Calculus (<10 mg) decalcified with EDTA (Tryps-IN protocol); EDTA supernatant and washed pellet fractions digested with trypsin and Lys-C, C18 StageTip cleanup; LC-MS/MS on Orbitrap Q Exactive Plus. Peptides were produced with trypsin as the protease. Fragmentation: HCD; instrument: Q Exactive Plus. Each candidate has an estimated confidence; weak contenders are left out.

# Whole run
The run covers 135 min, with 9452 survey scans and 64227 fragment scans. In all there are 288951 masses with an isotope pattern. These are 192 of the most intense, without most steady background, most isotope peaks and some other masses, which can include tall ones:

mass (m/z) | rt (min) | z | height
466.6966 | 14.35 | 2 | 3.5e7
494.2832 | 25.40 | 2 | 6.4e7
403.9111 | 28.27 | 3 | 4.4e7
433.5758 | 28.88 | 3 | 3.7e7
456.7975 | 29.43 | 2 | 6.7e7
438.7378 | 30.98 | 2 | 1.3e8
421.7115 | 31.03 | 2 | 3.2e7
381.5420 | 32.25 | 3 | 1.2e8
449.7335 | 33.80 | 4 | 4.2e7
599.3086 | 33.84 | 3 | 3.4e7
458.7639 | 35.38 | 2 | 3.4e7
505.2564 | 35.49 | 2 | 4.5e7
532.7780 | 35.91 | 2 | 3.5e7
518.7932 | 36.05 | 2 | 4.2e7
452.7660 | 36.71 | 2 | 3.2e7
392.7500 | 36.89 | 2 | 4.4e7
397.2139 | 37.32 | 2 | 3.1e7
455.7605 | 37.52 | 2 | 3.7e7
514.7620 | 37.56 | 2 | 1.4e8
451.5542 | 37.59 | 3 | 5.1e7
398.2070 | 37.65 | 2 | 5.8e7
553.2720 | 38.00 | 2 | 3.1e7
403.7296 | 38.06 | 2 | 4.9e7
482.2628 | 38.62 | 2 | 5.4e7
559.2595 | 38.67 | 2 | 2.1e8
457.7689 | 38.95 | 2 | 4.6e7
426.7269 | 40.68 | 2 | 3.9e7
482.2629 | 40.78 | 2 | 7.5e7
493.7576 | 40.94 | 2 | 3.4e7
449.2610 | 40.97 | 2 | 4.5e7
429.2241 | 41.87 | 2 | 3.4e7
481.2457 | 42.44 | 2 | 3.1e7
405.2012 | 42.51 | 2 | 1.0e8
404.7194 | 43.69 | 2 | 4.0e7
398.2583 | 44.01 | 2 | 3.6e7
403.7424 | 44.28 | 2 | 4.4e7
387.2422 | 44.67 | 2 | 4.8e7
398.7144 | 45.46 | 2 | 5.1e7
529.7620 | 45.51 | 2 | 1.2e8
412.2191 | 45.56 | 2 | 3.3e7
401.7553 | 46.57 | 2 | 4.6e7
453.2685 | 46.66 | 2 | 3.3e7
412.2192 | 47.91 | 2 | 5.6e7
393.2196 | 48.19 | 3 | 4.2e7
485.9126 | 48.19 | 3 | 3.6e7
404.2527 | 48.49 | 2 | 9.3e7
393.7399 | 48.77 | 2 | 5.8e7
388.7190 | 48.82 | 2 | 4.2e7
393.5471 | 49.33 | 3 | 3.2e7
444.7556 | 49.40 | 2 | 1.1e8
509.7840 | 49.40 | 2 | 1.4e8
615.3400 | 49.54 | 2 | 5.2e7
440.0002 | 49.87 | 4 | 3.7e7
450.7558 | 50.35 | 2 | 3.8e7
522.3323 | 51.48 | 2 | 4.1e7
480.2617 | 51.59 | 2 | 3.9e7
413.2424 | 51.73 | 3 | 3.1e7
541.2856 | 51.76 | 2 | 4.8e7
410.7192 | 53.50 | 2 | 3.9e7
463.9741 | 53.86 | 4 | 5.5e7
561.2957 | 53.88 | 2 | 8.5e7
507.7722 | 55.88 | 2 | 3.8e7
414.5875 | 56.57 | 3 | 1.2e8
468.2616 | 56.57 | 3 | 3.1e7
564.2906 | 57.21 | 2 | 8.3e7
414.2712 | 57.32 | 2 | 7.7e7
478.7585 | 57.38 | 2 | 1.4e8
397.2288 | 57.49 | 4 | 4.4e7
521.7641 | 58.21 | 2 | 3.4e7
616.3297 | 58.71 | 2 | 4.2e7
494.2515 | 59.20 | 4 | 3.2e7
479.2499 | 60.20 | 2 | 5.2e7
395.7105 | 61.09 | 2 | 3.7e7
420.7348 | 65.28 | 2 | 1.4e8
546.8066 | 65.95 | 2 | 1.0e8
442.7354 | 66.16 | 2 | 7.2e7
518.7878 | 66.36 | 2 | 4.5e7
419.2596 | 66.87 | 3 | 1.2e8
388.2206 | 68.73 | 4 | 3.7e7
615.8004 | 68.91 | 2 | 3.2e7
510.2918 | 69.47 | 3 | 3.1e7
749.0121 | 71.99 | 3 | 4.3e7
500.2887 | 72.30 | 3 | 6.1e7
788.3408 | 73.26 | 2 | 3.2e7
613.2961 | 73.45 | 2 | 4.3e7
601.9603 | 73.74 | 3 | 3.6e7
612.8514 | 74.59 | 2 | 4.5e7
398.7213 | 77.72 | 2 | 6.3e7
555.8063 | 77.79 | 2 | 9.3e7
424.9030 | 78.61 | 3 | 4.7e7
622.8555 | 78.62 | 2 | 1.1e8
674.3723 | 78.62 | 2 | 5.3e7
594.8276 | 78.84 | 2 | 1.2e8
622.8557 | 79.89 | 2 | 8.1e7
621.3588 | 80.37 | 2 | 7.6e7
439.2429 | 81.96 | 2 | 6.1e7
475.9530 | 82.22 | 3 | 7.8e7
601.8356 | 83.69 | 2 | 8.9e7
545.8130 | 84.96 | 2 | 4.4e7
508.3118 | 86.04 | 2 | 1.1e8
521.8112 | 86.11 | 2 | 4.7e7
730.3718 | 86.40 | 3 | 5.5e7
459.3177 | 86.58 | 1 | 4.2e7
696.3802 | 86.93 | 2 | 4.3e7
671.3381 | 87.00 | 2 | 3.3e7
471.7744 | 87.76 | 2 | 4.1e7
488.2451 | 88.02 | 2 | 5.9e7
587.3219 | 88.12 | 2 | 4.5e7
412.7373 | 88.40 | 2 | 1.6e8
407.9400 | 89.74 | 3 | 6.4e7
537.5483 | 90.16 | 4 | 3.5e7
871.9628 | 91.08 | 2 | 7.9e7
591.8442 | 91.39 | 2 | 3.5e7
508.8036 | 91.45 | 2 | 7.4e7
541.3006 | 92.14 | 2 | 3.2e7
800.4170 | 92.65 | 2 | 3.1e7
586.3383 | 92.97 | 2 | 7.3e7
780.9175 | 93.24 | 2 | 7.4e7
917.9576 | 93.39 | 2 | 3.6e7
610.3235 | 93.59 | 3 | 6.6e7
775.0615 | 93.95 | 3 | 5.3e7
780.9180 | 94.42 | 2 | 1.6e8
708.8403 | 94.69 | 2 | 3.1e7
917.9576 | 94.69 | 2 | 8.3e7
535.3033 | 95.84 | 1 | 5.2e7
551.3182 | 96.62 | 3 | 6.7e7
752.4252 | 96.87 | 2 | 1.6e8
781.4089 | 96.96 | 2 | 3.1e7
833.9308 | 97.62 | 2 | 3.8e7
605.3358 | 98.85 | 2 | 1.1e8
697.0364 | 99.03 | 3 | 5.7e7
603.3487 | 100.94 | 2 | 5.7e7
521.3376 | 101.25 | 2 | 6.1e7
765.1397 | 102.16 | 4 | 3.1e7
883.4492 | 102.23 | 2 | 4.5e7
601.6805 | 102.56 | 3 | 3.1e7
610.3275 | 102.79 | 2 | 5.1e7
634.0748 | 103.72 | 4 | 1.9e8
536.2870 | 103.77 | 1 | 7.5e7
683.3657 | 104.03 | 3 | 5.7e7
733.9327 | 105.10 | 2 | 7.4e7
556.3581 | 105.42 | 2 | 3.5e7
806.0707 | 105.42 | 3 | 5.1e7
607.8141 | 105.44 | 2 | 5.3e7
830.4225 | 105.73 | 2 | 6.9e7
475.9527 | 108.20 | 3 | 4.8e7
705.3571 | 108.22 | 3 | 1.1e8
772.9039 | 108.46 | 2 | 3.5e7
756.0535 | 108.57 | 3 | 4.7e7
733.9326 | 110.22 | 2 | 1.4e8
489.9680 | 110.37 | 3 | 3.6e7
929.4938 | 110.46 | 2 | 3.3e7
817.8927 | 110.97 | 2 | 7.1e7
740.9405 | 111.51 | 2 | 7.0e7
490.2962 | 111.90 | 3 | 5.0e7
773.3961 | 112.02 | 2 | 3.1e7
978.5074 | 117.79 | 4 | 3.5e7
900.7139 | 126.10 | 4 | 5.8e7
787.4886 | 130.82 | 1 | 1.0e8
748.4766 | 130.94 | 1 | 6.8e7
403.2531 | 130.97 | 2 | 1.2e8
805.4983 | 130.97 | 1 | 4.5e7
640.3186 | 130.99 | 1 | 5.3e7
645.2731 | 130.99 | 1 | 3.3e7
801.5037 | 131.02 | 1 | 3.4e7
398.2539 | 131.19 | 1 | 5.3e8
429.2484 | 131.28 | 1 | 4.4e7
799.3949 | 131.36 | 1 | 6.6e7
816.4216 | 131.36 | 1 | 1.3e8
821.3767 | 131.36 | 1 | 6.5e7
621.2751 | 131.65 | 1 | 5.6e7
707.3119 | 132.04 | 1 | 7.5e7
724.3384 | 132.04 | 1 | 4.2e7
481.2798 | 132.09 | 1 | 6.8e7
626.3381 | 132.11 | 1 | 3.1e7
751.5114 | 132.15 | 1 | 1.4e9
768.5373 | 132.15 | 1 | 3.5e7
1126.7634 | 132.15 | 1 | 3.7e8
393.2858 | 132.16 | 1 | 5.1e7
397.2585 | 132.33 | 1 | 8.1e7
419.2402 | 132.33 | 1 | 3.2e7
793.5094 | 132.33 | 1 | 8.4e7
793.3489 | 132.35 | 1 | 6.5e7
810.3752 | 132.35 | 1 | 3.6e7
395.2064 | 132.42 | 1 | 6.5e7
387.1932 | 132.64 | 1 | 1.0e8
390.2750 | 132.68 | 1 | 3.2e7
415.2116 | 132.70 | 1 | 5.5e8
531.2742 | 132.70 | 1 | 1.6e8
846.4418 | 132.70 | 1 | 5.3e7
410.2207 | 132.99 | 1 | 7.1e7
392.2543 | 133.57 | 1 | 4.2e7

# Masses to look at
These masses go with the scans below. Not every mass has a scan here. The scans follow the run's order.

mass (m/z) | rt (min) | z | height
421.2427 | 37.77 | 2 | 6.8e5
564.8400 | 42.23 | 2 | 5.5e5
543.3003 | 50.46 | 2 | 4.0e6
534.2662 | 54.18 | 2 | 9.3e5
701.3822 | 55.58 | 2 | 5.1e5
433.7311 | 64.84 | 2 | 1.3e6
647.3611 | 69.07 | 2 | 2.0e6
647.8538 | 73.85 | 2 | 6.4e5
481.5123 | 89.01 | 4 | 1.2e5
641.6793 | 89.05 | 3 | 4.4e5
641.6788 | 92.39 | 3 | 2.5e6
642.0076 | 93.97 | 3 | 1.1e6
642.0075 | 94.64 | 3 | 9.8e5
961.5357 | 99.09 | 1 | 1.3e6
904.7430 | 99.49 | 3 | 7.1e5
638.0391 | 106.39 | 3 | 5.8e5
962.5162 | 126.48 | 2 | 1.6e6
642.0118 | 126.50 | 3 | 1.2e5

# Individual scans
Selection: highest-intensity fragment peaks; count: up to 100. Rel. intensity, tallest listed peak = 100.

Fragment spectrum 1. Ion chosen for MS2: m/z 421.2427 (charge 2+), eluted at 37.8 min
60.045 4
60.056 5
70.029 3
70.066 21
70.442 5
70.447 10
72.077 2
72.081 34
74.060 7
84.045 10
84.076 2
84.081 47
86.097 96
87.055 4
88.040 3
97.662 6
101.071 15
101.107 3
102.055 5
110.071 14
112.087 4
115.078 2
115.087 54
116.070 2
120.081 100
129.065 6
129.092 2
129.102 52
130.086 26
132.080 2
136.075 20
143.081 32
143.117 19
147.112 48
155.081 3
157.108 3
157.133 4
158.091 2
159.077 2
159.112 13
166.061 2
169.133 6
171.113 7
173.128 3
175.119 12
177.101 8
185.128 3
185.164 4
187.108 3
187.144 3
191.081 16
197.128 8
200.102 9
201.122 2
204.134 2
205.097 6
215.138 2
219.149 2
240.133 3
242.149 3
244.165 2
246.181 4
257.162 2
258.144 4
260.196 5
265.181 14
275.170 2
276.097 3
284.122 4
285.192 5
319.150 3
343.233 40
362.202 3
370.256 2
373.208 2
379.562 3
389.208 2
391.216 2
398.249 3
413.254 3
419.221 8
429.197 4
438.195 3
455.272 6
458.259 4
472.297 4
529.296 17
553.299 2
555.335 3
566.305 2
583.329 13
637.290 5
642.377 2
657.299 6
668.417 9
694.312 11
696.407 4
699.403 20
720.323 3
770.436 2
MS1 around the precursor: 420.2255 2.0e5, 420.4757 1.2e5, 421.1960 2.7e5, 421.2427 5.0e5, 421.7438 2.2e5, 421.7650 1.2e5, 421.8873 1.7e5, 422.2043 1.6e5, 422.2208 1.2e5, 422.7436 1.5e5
First choice: AAGIADPVK
Est. probability: 0.99
Peak identities: immonium P (70.066); immonium V (72.081); immonium K-NH3 (84.081); immonium L/I (86.097); immonium D (88.040); immonium K (101.107); a(2) (115.087); y(1)-H2O (129.102); y(1)-NH3 (130.086); b(2) (143.081); y(1) (147.112); b(3) (200.102); int(AGI) (242.149); y(2) (246.181); int(ADP) (284.122); y(3) (343.233); y(4) (458.259); y(5) (529.296); y(6) (642.377); y(7) (699.403); y(8) (770.436)

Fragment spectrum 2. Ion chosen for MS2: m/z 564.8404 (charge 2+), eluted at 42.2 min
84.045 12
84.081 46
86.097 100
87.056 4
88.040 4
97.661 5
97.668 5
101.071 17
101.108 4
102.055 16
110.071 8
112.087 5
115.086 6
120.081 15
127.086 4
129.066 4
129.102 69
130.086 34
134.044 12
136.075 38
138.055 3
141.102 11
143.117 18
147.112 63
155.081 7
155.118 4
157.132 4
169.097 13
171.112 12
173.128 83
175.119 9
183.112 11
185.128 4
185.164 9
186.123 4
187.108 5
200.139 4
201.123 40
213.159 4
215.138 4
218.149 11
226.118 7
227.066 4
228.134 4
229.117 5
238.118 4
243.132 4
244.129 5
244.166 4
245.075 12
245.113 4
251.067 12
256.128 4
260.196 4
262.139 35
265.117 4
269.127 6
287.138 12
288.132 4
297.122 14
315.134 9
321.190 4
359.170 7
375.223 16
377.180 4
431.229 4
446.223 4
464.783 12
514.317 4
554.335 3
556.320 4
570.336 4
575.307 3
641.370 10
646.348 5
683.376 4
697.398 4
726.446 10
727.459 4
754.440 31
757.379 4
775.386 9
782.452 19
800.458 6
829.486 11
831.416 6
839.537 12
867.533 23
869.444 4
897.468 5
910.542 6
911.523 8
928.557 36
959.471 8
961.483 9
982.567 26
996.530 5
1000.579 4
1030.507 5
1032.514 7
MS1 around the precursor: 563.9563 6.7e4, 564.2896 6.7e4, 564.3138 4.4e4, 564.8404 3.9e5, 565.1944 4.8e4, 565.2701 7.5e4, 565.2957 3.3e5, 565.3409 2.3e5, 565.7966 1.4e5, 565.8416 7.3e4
First choice: TVVNRAILDK
Est. probability: 0.99
Peak identities: immonium K-NH3 (84.081); immonium L/I (86.097); immonium N (87.056); immonium D (88.040); immonium K (101.108); immonium R-NH3 (112.087); y(1)-H2O (129.102); y(1)-NH3 (130.086); y(1) (147.112); int(AI-CO) (157.132); a(2) (173.128); b(2)-H2O (183.112); int(AI) (185.128); b(2) (201.123); int(LD) (229.117); y(2)-H2O (244.129); y(2)-NH3 (245.113); y(2) (262.139); b(6) 2+ (321.190); y(3) (375.223); y(8) 2+ (464.783); y(9) 2+ (514.317); prec-NH3 2+ (556.320); b(5) (570.336); b(6) (641.370); y(7) (829.486); b(8) (867.533); y(8)-H2O (910.542); y(8)-NH3 (911.523); y(8) (928.557); b(9) (982.567)

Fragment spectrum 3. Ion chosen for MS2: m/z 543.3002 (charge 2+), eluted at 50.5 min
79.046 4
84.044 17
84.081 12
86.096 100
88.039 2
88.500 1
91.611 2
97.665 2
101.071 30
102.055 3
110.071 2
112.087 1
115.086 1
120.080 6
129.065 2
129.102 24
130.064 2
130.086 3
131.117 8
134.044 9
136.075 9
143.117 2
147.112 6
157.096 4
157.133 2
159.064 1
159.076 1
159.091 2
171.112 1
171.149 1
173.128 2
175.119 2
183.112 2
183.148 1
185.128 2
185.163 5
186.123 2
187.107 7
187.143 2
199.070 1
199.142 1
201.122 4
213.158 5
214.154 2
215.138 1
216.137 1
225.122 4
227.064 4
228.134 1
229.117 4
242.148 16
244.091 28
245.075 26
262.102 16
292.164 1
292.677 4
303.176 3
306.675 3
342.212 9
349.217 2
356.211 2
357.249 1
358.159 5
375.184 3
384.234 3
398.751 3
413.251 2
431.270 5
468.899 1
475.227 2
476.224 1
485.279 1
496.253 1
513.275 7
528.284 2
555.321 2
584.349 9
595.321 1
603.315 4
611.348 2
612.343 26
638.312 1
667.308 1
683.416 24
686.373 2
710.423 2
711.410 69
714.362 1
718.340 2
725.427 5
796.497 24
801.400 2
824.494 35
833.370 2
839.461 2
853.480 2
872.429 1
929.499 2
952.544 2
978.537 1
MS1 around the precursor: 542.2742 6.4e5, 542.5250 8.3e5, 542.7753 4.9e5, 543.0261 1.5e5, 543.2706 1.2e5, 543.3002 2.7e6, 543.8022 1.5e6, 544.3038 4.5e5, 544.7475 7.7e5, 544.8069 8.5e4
First choice: GVAREVVLQD
Est. probability: 0.99
Peak identities: immonium E-H2O (84.044); immonium L/I (86.096); immonium D (88.039); immonium Q (101.071); immonium E (102.055); immonium R-NH3 (112.087); a(2) (129.102); y(1) (134.044); int(VA-CO) (143.117); b(2) (157.096); int(VA) (171.112); int(VV-CO) (171.149); int(VL-CO) (185.163); int(VV) (199.142); int(EV-CO) (201.122); int(VL) (213.158); int(LQ-CO) (214.154); b(3) (228.134); int(EV) (229.117); int(LQ) (242.148); y(2)-H2O (244.091); y(2)-NH3 (245.075); y(2) (262.102); b(6) 2+ (306.675); b(7) 2+ (356.211); y(3)-NH3 (358.159); y(3) (375.184); b(4) (384.234); a(5) (485.279); b(5)-NH3 (496.253); b(5) (513.275); a(6) (584.349); b(6)-NH3 (595.321); b(6) (612.343); a(7) (683.416); b(7) (711.410); a(8) (796.497); b(8) (824.494); y(8) (929.499); b(9) (952.544)

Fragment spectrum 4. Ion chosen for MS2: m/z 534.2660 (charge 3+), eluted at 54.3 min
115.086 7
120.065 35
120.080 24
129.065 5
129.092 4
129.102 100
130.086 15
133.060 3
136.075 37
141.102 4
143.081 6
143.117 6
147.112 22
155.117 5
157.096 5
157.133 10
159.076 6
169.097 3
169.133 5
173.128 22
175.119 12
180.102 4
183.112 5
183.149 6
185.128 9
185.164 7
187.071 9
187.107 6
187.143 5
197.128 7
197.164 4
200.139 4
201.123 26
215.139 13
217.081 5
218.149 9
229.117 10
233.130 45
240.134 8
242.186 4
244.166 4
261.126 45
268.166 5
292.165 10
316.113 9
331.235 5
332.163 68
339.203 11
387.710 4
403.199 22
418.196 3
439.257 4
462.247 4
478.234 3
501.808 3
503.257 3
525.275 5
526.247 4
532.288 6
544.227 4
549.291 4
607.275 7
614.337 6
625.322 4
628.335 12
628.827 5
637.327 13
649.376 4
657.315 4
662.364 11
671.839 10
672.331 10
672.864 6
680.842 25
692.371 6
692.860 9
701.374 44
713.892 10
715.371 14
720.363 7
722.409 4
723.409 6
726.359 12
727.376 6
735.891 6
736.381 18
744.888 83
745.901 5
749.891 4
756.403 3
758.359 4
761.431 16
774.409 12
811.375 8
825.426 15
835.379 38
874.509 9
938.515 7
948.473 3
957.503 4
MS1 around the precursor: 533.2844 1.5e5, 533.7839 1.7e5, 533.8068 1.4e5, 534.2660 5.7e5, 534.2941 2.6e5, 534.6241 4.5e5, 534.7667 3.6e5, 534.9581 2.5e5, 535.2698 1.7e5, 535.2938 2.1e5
First choice: unknown

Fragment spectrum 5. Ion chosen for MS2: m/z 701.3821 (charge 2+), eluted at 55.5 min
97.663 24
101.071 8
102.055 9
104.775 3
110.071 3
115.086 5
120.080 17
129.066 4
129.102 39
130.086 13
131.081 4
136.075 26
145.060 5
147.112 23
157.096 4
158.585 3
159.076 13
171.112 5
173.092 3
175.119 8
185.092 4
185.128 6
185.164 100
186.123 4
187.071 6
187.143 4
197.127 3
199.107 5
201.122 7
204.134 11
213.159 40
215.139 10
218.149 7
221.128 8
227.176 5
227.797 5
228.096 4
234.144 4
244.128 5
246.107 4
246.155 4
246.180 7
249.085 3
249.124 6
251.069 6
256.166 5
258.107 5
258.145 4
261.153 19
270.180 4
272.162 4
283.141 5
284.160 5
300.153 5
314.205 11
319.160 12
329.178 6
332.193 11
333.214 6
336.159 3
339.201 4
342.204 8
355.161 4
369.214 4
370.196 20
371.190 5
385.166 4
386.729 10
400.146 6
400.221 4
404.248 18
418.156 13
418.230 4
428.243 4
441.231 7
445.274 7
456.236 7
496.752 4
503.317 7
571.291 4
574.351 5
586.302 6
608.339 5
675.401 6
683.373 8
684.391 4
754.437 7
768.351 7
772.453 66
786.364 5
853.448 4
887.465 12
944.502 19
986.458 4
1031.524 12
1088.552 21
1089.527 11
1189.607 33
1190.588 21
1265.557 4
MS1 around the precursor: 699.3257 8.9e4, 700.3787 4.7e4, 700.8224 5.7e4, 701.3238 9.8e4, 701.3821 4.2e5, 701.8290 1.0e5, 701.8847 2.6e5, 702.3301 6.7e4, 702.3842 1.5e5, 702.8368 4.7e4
First choice: VITGSGDPTAVASVK
Est. probability: 0.99
Peak identities: y(1)-H2O (129.102); y(1)-NH3 (130.086); int(TG-CO) (131.081); int(GS) (145.060); y(1) (147.112); int(TG) (159.076); int(AV) (171.112); int(TA) (173.092); a(2) (185.164); int(IT-CO) (187.143); int(IT-H2O) (197.127); int(PT) (199.107); b(2) (213.159); int(IT) (215.139); int(TGS-H2O) (228.096); int(TGS) (246.107); y(2) (246.180); int(VAS) (258.145); int(ITG) (272.162); b(3) (314.205); int(AVAS) (329.178); y(3) (333.214); int(PTAV) (369.214); y(8) 2+ (386.729); y(4) (404.248); y(5) (503.317); y(6) (574.351); y(13)-H2O 2+ (586.302); y(7) (675.401); y(8)-H2O (754.437); y(8) (772.453); y(10) (944.502); y(11) (1031.524); y(12) (1088.552); y(13) (1189.607)

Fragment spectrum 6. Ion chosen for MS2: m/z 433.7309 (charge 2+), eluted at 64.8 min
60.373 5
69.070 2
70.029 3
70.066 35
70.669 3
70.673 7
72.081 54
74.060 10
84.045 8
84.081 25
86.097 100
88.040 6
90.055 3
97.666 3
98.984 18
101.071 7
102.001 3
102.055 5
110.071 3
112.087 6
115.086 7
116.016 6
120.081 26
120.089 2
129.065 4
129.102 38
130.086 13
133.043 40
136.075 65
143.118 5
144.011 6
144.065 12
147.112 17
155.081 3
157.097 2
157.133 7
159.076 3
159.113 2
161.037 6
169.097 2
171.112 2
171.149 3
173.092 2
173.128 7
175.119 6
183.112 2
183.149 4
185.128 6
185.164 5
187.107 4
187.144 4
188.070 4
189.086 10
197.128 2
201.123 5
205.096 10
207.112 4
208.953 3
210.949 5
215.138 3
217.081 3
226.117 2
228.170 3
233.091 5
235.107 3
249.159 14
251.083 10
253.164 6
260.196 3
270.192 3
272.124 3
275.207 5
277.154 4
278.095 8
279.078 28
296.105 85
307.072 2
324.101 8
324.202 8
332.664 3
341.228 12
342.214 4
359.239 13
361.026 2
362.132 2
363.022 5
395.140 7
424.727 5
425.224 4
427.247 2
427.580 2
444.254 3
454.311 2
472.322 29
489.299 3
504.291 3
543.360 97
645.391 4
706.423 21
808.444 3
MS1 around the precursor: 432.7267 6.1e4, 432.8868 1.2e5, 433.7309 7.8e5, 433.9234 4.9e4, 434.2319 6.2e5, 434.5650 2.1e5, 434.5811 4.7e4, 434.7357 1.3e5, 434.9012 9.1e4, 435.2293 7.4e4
First choice: C(cam)YALRIA
Est. probability: 0.99
Peak identities: immonium L/I (86.097); y(1) (90.055); immonium R-NH3 (112.087); a(1) (133.043); immonium Y (136.075); y(2)-H2O (185.128); int(YA-CO) (207.112); int(YA) (235.107); int(LR) (270.192); a(2) (296.105); b(2) (324.101); b(5) 2+ (332.664); y(3)-H2O (341.228); y(3)-NH3 (342.214); y(3) (359.239); b(3) (395.140); prec-H2O 2+ (424.727); y(4)-H2O (454.311); y(4) (472.322); int(YALR) (504.291); y(5) (543.360); y(6) (706.423)

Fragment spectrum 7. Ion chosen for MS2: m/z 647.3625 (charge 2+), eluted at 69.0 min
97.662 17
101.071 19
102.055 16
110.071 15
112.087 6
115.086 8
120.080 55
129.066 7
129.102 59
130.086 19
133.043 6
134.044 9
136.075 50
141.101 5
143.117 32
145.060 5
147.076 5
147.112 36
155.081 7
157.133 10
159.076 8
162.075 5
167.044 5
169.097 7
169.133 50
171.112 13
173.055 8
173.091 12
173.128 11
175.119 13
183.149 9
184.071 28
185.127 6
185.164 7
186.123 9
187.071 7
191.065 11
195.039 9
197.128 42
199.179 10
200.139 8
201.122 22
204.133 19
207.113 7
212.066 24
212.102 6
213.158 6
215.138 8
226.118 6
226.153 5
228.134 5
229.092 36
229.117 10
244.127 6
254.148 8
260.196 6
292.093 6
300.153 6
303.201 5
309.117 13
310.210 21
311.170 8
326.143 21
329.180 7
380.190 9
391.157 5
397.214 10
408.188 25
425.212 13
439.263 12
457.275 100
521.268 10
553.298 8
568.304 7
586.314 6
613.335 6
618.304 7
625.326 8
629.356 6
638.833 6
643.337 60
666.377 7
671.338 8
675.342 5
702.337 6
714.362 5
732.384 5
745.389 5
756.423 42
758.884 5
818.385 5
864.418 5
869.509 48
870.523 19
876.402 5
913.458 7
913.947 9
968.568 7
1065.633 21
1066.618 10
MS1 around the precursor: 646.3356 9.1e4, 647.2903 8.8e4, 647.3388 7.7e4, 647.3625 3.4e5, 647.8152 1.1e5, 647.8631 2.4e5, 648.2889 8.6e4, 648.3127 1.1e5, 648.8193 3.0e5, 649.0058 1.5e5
First choice: NNPVLIGEPGVGK
Est. probability: 0.99
Peak identities: immonium E (102.055); y(1)-H2O (129.102); y(1)-NH3 (130.086); y(1) (147.112); y(2)-H2O (186.123); y(2) (204.133); b(2)-NH3 (212.066); b(2) (229.092); int(PGV) (254.148); int(IGE) (300.153); y(3) (303.201); b(3)-NH3 (309.117); int(PVL) (310.210); int(NPV) (311.170); b(3) (326.143); b(4)-NH3 (408.188); b(4) (425.212); y(5) (457.275); b(5)-NH3 (521.268); y(6)-H2O (568.304); y(6) (586.314); y(7)-H2O (625.326); y(7) (643.337); y(8) (756.423); y(9) (869.509); y(10) (968.568); y(11) (1065.633)

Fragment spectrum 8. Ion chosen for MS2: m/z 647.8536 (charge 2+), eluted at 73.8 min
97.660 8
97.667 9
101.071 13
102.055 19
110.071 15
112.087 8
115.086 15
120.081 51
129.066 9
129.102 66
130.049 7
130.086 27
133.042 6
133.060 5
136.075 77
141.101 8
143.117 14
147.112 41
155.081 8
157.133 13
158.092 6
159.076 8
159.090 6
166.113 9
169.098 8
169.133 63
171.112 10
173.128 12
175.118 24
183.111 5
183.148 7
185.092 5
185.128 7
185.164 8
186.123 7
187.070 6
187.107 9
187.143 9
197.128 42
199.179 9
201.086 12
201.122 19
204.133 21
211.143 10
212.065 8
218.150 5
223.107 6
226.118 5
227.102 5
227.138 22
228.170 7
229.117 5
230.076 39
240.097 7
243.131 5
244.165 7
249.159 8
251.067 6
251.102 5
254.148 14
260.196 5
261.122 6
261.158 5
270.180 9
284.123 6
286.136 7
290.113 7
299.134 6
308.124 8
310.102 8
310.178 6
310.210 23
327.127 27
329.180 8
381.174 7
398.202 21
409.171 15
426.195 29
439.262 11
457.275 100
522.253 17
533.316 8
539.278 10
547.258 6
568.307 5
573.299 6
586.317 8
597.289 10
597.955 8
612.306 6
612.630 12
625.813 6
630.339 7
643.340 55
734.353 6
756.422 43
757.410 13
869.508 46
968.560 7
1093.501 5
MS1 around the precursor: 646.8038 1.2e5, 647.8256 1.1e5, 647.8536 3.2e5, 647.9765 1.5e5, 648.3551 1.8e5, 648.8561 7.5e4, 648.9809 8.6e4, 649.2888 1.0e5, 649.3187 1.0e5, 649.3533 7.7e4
Relative to scan 7, the neutral mass is about 0.98 Da heavier. The peaks in common include that scan's y(1), y(2), y(5), y(6), y(7), y(8) and y(9). Shifted by that mass: that scan's b(2) to 230.076, b(3) to 327.127, b(4) to 426.195.
First choice: NN(deam)PVLIGEPGVGK
Est. probability: 0.80
Competing matches: N(deam)NPVLIGEPGVGK, 0.15
Peak identities (first sequence): immonium E (102.055); y(1)-H2O (129.102); y(1)-NH3 (130.086); y(1) (147.112); y(2)-H2O (186.123); y(2)-NH3 (187.107); y(2) (204.133); b(2)-H2O (212.065); b(2) (230.076); int(PGV) (254.148); int(GEP) (284.123); a(3) (299.134); b(3)-NH3 (310.102); int(PVL) (310.210); b(3) (327.127); a(4) (398.202); b(4)-NH3 (409.171); b(4) (426.195); y(5) (457.275); b(5)-NH3 (522.253); y(11) 2+ (533.316); b(5) (539.278); y(6)-H2O (568.307); y(6) (586.317); y(7) (643.340); y(8) (756.422); y(9) (869.508)

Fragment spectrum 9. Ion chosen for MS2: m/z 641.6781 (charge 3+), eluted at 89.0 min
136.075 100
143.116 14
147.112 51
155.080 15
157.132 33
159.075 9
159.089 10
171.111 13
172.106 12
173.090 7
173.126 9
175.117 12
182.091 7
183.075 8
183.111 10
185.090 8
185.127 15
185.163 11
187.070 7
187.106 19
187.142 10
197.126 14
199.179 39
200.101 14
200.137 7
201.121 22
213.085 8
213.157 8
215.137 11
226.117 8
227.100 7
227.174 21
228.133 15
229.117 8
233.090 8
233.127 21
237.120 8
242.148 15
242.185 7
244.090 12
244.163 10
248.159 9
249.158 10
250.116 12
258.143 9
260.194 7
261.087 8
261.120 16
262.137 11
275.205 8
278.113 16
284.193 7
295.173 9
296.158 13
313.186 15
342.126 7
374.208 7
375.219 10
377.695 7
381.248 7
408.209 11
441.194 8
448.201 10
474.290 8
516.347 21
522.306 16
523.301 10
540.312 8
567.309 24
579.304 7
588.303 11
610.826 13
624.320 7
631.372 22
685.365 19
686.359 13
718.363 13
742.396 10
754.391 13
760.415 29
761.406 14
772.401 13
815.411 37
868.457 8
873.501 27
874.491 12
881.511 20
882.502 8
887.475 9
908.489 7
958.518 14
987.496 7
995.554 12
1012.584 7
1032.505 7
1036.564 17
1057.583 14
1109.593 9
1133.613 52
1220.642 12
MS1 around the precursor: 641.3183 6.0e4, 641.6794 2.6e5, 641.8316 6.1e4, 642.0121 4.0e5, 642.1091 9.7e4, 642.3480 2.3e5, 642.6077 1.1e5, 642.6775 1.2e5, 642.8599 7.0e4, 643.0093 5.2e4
First choice: QALINYSPYLEDQIKK
Est. probability: 0.99
Peak identities: immonium Y (136.075); y(1) (147.112); a(2) (172.106); b(2)-H2O (182.091); b(2)-NH3 (183.075); b(2) (200.101); y(2) (275.205); b(3)-H2O (295.173); b(3)-NH3 (296.158); b(3) (313.186); int(PYL) (374.208); y(4) (516.347); b(5)-H2O (522.306); b(5) (540.312); y(9) 2+ (567.309); y(10) 2+ (610.826); y(5) (631.372); b(6)-H2O (685.365); y(6)-H2O (742.396); y(6) (760.415); b(7)-H2O (772.401); y(7) (873.501); b(9)-H2O (1032.505); y(8) (1036.564); y(9) (1133.613); y(10) (1220.642)

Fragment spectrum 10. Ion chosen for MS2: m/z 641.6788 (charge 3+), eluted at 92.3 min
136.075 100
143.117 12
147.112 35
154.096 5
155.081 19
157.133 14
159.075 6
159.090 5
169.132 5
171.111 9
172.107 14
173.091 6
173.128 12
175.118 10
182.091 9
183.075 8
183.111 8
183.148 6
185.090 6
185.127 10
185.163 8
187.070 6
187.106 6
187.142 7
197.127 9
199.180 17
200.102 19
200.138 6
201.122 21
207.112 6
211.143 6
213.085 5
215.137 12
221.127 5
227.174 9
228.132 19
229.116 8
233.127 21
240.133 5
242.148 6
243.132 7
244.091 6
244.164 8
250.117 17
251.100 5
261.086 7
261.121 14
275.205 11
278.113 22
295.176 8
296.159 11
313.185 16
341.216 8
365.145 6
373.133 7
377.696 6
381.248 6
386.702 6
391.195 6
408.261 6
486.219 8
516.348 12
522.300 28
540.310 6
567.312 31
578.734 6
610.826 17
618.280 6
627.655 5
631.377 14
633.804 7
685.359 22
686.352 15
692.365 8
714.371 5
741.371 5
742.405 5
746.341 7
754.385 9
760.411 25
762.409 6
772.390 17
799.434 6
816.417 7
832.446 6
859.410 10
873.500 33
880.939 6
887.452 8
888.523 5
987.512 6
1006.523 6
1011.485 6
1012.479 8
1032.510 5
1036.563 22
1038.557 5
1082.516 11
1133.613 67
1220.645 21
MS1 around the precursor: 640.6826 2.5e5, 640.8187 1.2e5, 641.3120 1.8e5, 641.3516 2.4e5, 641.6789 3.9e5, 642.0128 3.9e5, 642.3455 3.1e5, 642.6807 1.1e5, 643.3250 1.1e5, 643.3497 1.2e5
The same precursor as scan 9, but 3 min later. Recurring here: that scan's y(5), y(6), y(7), y(8), y(9), y(9) 2+, y(10) and y(10) 2+.
First choice: QALINYSPYLEDQIKK
Est. probability: 0.99
Peak identities: immonium Y (136.075); y(1) (147.112); int(AL-CO) (157.133); a(2) (172.107); b(2)-H2O (182.091); b(2)-NH3 (183.075); int(SP) (185.090); int(AL) (185.127); int(LI-CO) (199.180); b(2) (200.102); int(IN-CO) (200.138); int(LE-CO) (215.137); int(LI) (227.174); int(IN) (228.132); int(PY-CO) (233.127); int(QI) (242.148); int(LE) (243.132); int(DQ) (244.091); int(NY-CO) (250.117); int(YS) (251.100); int(PY) (261.121); y(2) (275.205); int(NY) (278.113); b(3)-H2O (295.176); b(3)-NH3 (296.159); b(3) (313.185); int(LIN) (341.216); int(NYS) (365.145); int(EDQ) (373.133); int(INY) (391.195); b(4)-H2O (408.261); int(LEDQ) (486.219); y(4) (516.348); b(5)-H2O (522.300); b(5) (540.310); y(9) 2+ (567.312); y(10) 2+ (610.826); y(5) (631.377); b(6)-H2O (685.359); b(6)-NH3 (686.352); y(6)-H2O (742.405); y(6) (760.411); b(7)-H2O (772.390); y(7) (873.500); b(8) (887.452); b(9)-H2O (1032.510); y(8) (1036.563); y(9) (1133.613); y(10) (1220.645)

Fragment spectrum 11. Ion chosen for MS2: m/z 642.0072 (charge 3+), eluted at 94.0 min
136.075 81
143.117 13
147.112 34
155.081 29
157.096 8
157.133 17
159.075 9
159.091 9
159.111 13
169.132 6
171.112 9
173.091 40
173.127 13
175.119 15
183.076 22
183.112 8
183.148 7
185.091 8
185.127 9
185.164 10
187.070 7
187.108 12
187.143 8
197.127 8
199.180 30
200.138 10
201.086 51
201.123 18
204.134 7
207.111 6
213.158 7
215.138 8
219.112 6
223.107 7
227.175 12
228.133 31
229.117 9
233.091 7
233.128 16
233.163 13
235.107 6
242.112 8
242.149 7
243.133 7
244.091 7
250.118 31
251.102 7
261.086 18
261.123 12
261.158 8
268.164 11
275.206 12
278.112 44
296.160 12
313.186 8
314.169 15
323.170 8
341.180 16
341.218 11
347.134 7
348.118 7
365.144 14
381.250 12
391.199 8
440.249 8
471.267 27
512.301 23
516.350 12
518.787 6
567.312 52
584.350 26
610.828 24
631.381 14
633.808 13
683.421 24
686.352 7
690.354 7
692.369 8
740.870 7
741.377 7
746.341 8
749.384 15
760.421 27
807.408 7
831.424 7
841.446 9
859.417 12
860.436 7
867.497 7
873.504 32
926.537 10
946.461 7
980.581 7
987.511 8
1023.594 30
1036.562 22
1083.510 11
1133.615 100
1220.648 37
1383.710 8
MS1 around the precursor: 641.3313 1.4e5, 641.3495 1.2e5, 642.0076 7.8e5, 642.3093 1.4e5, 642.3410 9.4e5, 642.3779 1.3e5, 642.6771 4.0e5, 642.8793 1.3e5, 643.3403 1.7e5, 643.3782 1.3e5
Compared with scan 10, this peptide measures about 0.99 Da heavier. Recurring here: scan 10's y(5), y(6), y(7), y(8), y(9), y(9) 2+, y(10) and y(10) 2+. Shifted by that mass: scan 10's b(2) to 201.086, b(3) to 314.169.
First choice: Q(deam)ALINYSPYLEDQIKK
Est. probability: 0.99
Peak identities: immonium Y (136.075); y(1) (147.112); int(SP-CO) (157.096); int(AL-CO) (157.133); a(2) (173.091); b(2)-H2O (183.076); int(SP) (185.091); int(AL) (185.127); int(LI-CO) (199.180); int(IN-CO) (200.138); b(2) (201.086); int(LE-CO) (215.138); int(YS-CO) (223.107); int(LI) (227.175); int(IN) (228.133); int(YS-H2O) (233.091); int(PY-CO) (233.128); int(QI) (242.149); int(LE) (243.133); int(DQ) (244.091); int(NY-CO) (250.118); int(YS) (251.102); int(PY) (261.123); y(2) (275.206); int(NY) (278.112); b(3)-H2O (296.160); b(3) (314.169); int(LIN) (341.218); int(NYS-H2O) (347.134); int(NYS) (365.144); int(INY) (391.199); y(4) (516.350); y(8) 2+ (518.787); y(9) 2+ (567.312); y(10) 2+ (610.828); y(5) (631.381); b(6)-H2O (686.352); y(11) 2+ (692.369); y(12)-NH3 2+ (740.870); y(12)-NH3 2+ iso1 (741.377); y(12) 2+ (749.384); y(6) (760.421); y(7) (873.504); y(8) (1036.562); y(9) (1133.615); y(10) (1220.648); y(11) (1383.710)

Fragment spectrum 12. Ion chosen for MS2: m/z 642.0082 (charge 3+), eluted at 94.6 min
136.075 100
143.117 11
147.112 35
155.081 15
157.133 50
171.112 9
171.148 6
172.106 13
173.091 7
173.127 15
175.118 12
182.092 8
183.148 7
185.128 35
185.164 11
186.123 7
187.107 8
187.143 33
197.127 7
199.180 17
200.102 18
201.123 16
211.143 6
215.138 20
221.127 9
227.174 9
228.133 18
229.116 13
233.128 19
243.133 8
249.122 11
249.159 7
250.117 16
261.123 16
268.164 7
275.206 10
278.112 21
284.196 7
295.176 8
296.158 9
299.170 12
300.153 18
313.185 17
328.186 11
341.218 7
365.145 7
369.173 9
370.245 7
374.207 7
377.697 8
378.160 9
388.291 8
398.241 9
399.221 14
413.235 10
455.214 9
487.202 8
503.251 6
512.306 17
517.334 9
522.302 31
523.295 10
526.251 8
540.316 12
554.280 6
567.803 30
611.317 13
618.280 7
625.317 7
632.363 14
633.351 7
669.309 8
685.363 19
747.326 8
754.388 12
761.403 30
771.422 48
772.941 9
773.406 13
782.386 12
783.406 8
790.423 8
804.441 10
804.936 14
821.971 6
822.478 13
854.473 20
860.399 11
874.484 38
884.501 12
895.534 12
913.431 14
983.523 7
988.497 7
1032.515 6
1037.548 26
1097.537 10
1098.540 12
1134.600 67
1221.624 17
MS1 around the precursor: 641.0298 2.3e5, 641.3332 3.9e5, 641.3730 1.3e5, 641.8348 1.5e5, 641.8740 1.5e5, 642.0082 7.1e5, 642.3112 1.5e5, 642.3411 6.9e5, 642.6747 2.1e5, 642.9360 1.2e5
Against scan 10, this peptide measures about 0.99 Da heavier. Shared peaks include that scan's b(2), b(3), b(5), y(1) and y(2). Moved by the same mass: scan 10's y(4) to 517.334, y(5) to 632.363, y(6) to 761.403, y(7) to 874.484, y(8) to 1037.548.
First choice: QALINYSPYLEDQ(deam)IKK
Est. probability: 0.99
Peak identities: immonium Y (136.075); y(1) (147.112); a(2) (172.106); b(2)-H2O (182.092); b(2) (200.102); y(2) (275.206); b(3)-H2O (295.176); b(3)-NH3 (296.158); b(3) (313.185); int(LIN) (341.218); int(NYS) (365.145); int(PYL) (374.207); y(3) (388.291); int(LEDQ(deam)) (487.202); int(PYLE) (503.251); y(4) (517.334); b(5)-H2O (522.302); b(5)-NH3 (523.295); b(5) (540.316); y(9) 2+ (567.803); y(10) 2+ (611.317); y(5) (632.363); b(6)-H2O (685.363); y(6) (761.403); y(7) (874.484); b(9)-H2O (1032.515); y(8) (1037.548); y(9) (1134.600); y(10) (1221.624)

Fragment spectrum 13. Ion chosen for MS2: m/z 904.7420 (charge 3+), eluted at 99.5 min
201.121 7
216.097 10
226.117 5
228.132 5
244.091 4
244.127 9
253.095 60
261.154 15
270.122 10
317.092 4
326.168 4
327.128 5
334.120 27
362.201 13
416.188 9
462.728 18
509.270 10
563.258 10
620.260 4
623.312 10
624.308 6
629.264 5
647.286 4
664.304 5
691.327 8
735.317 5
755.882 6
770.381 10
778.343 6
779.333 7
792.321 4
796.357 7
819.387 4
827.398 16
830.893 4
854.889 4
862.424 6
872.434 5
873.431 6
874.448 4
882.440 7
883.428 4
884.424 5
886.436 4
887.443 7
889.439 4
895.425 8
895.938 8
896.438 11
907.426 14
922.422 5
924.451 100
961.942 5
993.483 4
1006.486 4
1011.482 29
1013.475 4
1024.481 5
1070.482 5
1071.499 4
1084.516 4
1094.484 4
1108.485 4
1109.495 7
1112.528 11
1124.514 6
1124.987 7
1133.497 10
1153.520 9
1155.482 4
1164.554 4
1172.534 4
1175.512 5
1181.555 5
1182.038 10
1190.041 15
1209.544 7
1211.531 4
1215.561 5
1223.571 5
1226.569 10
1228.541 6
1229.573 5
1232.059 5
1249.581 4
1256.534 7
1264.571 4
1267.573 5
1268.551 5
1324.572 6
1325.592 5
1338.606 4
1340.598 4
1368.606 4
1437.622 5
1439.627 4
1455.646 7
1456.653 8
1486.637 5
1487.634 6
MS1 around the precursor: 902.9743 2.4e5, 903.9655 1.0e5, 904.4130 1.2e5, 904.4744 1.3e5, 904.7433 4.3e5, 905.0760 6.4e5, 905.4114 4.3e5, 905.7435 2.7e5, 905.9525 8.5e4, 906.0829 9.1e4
First choice: WM(ox)INNDRYFTENTSPGFNFTNK
Est. probability: 0.98
Peak identities: int(NT) (216.097); int(IN) (228.132); int(EN) (244.091); y(2)-NH3 (244.127); y(2) (261.154); b(2)-CH4SO (270.122); b(2) (334.120); y(3) (362.201); int(PGFN) (416.188); y(8) 2+ (462.728); y(4) (509.270); int(PGFNF) (563.258); b(9)-NH3 2+ (620.260); y(5) (623.312); int(PGFNFT) (664.304); b(11)-NH3 2+ (735.317); y(6) (770.381); b(12)-NH3 2+ (792.321); y(7) (827.398); y(8)-NH3 (907.426); y(8) (924.451); y(16) 2+ (961.942); y(9)-H2O (993.483); y(9) (1011.482); b(8) (1109.495); y(10) (1112.528); y(19)-H2O 2+ (1124.514); y(19)-NH3 2+ (1124.987); y(19) 2+ (1133.497); y(20) 2+ (1190.041); y(11)-NH3 (1209.544); y(11) (1226.569); a(9) (1228.541); b(9) (1256.534); y(12)-NH3 (1338.606); y(13)-NH3 (1439.627); y(13) (1456.653); b(11) (1486.637); b(11) iso1 (1487.634)

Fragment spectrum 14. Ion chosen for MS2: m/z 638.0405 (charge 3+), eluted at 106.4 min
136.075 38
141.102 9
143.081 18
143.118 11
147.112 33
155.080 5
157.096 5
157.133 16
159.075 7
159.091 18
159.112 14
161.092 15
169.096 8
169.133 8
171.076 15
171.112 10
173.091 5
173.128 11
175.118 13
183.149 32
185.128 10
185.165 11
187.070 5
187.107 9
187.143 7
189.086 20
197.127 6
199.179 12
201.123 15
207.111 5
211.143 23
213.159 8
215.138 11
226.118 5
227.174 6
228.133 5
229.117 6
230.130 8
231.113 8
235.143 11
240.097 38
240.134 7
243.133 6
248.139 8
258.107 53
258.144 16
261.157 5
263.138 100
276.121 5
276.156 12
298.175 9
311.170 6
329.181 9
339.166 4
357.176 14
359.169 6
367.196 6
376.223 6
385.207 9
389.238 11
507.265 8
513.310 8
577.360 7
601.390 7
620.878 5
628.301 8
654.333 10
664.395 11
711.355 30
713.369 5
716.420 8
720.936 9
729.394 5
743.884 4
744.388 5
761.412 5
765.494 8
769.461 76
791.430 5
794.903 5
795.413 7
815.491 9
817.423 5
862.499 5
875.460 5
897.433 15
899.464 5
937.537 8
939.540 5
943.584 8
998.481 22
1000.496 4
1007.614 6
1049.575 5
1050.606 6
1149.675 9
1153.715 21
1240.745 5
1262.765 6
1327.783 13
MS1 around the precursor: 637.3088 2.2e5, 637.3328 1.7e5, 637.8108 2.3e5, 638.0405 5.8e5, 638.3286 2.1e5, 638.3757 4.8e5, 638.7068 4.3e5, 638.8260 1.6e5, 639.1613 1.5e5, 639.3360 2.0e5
First choice: STSVPLSSPLKVDLVLEK
Est. probability: 0.99
Peak identities: y(1) (147.112); a(2) (161.092); b(2)-H2O (171.076); b(2) (189.086); b(3)-H2O (258.107); y(2)-H2O (258.144); b(3) (276.121); y(2) (276.156); int(PLS) (298.175); b(4)-H2O (357.176); int(TSVP) (385.207); y(3) (389.238); y(10) 2+ (577.360); y(5) (601.390); y(11) 2+ (620.878); y(12) 2+ (664.395); y(6) (716.420); y(13) 2+ (720.936); y(14) 2+ (769.461); y(7) (815.491); y(16) 2+ (862.499); y(8) (943.584); y(10) (1153.715); y(11) (1240.745); y(12) (1327.783)

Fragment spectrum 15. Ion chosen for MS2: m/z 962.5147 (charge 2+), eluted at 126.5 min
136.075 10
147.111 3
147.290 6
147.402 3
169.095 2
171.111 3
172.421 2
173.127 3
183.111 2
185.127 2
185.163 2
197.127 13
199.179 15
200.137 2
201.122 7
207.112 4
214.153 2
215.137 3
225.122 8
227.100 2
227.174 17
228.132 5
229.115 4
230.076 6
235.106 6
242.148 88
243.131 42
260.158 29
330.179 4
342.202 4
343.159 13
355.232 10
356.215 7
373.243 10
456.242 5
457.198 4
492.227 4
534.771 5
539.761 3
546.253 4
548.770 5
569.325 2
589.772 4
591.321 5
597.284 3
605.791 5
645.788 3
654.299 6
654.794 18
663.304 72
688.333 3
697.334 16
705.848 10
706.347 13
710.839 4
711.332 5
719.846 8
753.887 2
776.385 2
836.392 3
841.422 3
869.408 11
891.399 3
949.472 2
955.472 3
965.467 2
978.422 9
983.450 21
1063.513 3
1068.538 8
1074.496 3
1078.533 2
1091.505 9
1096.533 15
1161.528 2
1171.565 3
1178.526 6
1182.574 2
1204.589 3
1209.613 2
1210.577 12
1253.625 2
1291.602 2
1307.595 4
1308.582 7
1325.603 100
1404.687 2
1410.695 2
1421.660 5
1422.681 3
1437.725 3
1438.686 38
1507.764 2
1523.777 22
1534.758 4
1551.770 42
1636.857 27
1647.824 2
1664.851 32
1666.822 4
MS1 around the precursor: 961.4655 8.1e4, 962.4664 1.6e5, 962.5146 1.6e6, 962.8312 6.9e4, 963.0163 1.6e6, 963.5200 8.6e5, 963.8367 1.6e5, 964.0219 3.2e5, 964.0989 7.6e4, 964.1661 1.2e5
First choice: FSISRDYNLNDILLQL
Est. probability: 0.99
Peak identities: immonium Y (136.075); int(SI-CO) (173.127); int(SI-H2O) (183.111); int(IL-CO) (199.179); int(NL-CO) (200.137); int(SI) (201.122); a(2) (207.112); int(IL) (227.174); int(NL) (228.132); int(DI) (229.115); int(ND) (230.076); b(2) (235.106); y(2)-H2O (242.148); y(2)-NH3 (243.131); y(2) (260.158); b(3)-H2O (330.179); int(DIL) (342.202); int(LND) (343.159); y(3)-H2O (355.232); y(3)-NH3 (356.215); y(3) (373.243); int(LNDI) (456.242); int(NLND) (457.198); b(8) 2+ (492.227); b(9)-H2O 2+ (539.761); b(9) 2+ (548.770); b(5) (591.321); b(10)-NH3 2+ (597.284); b(10) 2+ (605.791); b(11)-H2O 2+ (654.299); b(11)-NH3 2+ (654.794); b(11) 2+ (663.304); b(6)-H2O (688.333); b(6) (706.347); b(12)-H2O 2+ (710.839); b(12)-NH3 2+ (711.332); b(12) 2+ (719.846); b(13) 2+ (776.385); b(7) (869.408); b(8) (983.450); a(9) (1068.538); b(9) (1096.533); a(10) (1182.574); b(10) (1210.577); b(11)-H2O (1307.595); b(11)-NH3 (1308.582); b(11) (1325.603); a(12) (1410.695); b(12)-NH3 (1421.660); b(12) (1438.686); a(13) (1523.777); b(13) (1551.770); a(14) (1636.857); b(14)-NH3 (1647.824); b(14) (1664.851)

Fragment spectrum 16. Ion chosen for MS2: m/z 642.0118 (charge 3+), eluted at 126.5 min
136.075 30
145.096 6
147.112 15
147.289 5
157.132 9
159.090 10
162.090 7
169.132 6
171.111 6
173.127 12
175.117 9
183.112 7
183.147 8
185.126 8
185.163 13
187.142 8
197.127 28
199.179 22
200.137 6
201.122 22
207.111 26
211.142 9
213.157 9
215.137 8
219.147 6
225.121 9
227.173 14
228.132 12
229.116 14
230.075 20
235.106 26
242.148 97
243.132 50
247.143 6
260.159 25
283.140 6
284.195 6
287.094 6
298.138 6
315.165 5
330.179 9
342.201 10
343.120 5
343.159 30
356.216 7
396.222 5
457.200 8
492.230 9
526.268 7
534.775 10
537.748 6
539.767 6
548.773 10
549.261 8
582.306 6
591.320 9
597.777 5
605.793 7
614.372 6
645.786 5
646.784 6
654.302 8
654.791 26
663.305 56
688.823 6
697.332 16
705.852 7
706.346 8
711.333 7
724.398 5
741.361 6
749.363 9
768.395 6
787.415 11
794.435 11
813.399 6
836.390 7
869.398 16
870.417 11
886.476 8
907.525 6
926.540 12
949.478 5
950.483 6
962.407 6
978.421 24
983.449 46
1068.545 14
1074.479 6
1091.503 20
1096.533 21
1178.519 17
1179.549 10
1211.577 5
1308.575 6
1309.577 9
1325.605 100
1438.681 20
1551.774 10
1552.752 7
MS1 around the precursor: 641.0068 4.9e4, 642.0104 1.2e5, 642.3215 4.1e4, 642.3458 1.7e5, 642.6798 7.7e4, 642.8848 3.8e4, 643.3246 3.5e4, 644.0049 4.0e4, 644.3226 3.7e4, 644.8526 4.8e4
Same neutral mass as scan 15, at another charge and at about the same time. The peaks in common include that scan's b(9), b(9) 2+, b(10) 2+, b(11), b(11) 2+, b(12), b(13) and y(2).
First choice: FSISRDYNLNDILLQL
Est. probability: 0.99
Peak identities: immonium Y (136.075); a(2) (207.111); b(2) (235.106); y(2)-H2O (242.148); y(2)-NH3 (243.132); y(2) (260.159); b(3)-H2O (330.179); int(DIL) (342.201); int(LND) (343.159); y(3)-NH3 (356.216); int(NLND) (457.200); b(8) 2+ (492.230); b(9)-H2O 2+ (539.767); b(9) 2+ (548.773); b(5) (591.320); b(10) 2+ (605.793); b(11)-H2O 2+ (654.302); b(11)-NH3 2+ (654.791); b(11) 2+ (663.305); b(6) (706.346); b(12)-NH3 2+ (711.333); b(7) (869.398); b(8) (983.449); a(9) (1068.545); b(9) (1096.533); b(11)-NH3 (1308.575); b(11)-NH3 iso1 (1309.577); b(11) (1325.605); b(12) (1438.681); b(13) (1551.774)

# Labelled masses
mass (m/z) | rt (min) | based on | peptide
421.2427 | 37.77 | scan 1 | AAGIADPVK
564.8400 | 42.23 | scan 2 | TVVNRAILDK
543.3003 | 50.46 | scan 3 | GVAREVVLQD
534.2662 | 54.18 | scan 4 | unknown
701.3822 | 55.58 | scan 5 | VITGSGDPTAVASVK
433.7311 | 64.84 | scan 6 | C(cam)YALRIA
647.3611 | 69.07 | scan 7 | NNPVLIGEPGVGK
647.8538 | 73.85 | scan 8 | NN(deam)PVLIGEPGVGK (site uncertain)
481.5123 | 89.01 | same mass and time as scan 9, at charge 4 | QALINYSPYLEDQIKK
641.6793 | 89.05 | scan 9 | QALINYSPYLEDQIKK
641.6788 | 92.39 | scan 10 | QALINYSPYLEDQIKK
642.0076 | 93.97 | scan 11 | Q(deam)ALINYSPYLEDQIKK
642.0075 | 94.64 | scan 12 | QALINYSPYLEDQ(deam)IKK
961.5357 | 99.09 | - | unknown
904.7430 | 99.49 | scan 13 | WM(ox)INNDRYFTENTSPGFNFTNK
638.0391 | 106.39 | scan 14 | STSVPLSSPLKVDLVLEK
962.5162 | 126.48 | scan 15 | FSISRDYNLNDILLQL
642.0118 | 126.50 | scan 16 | FSISRDYNLNDILLQL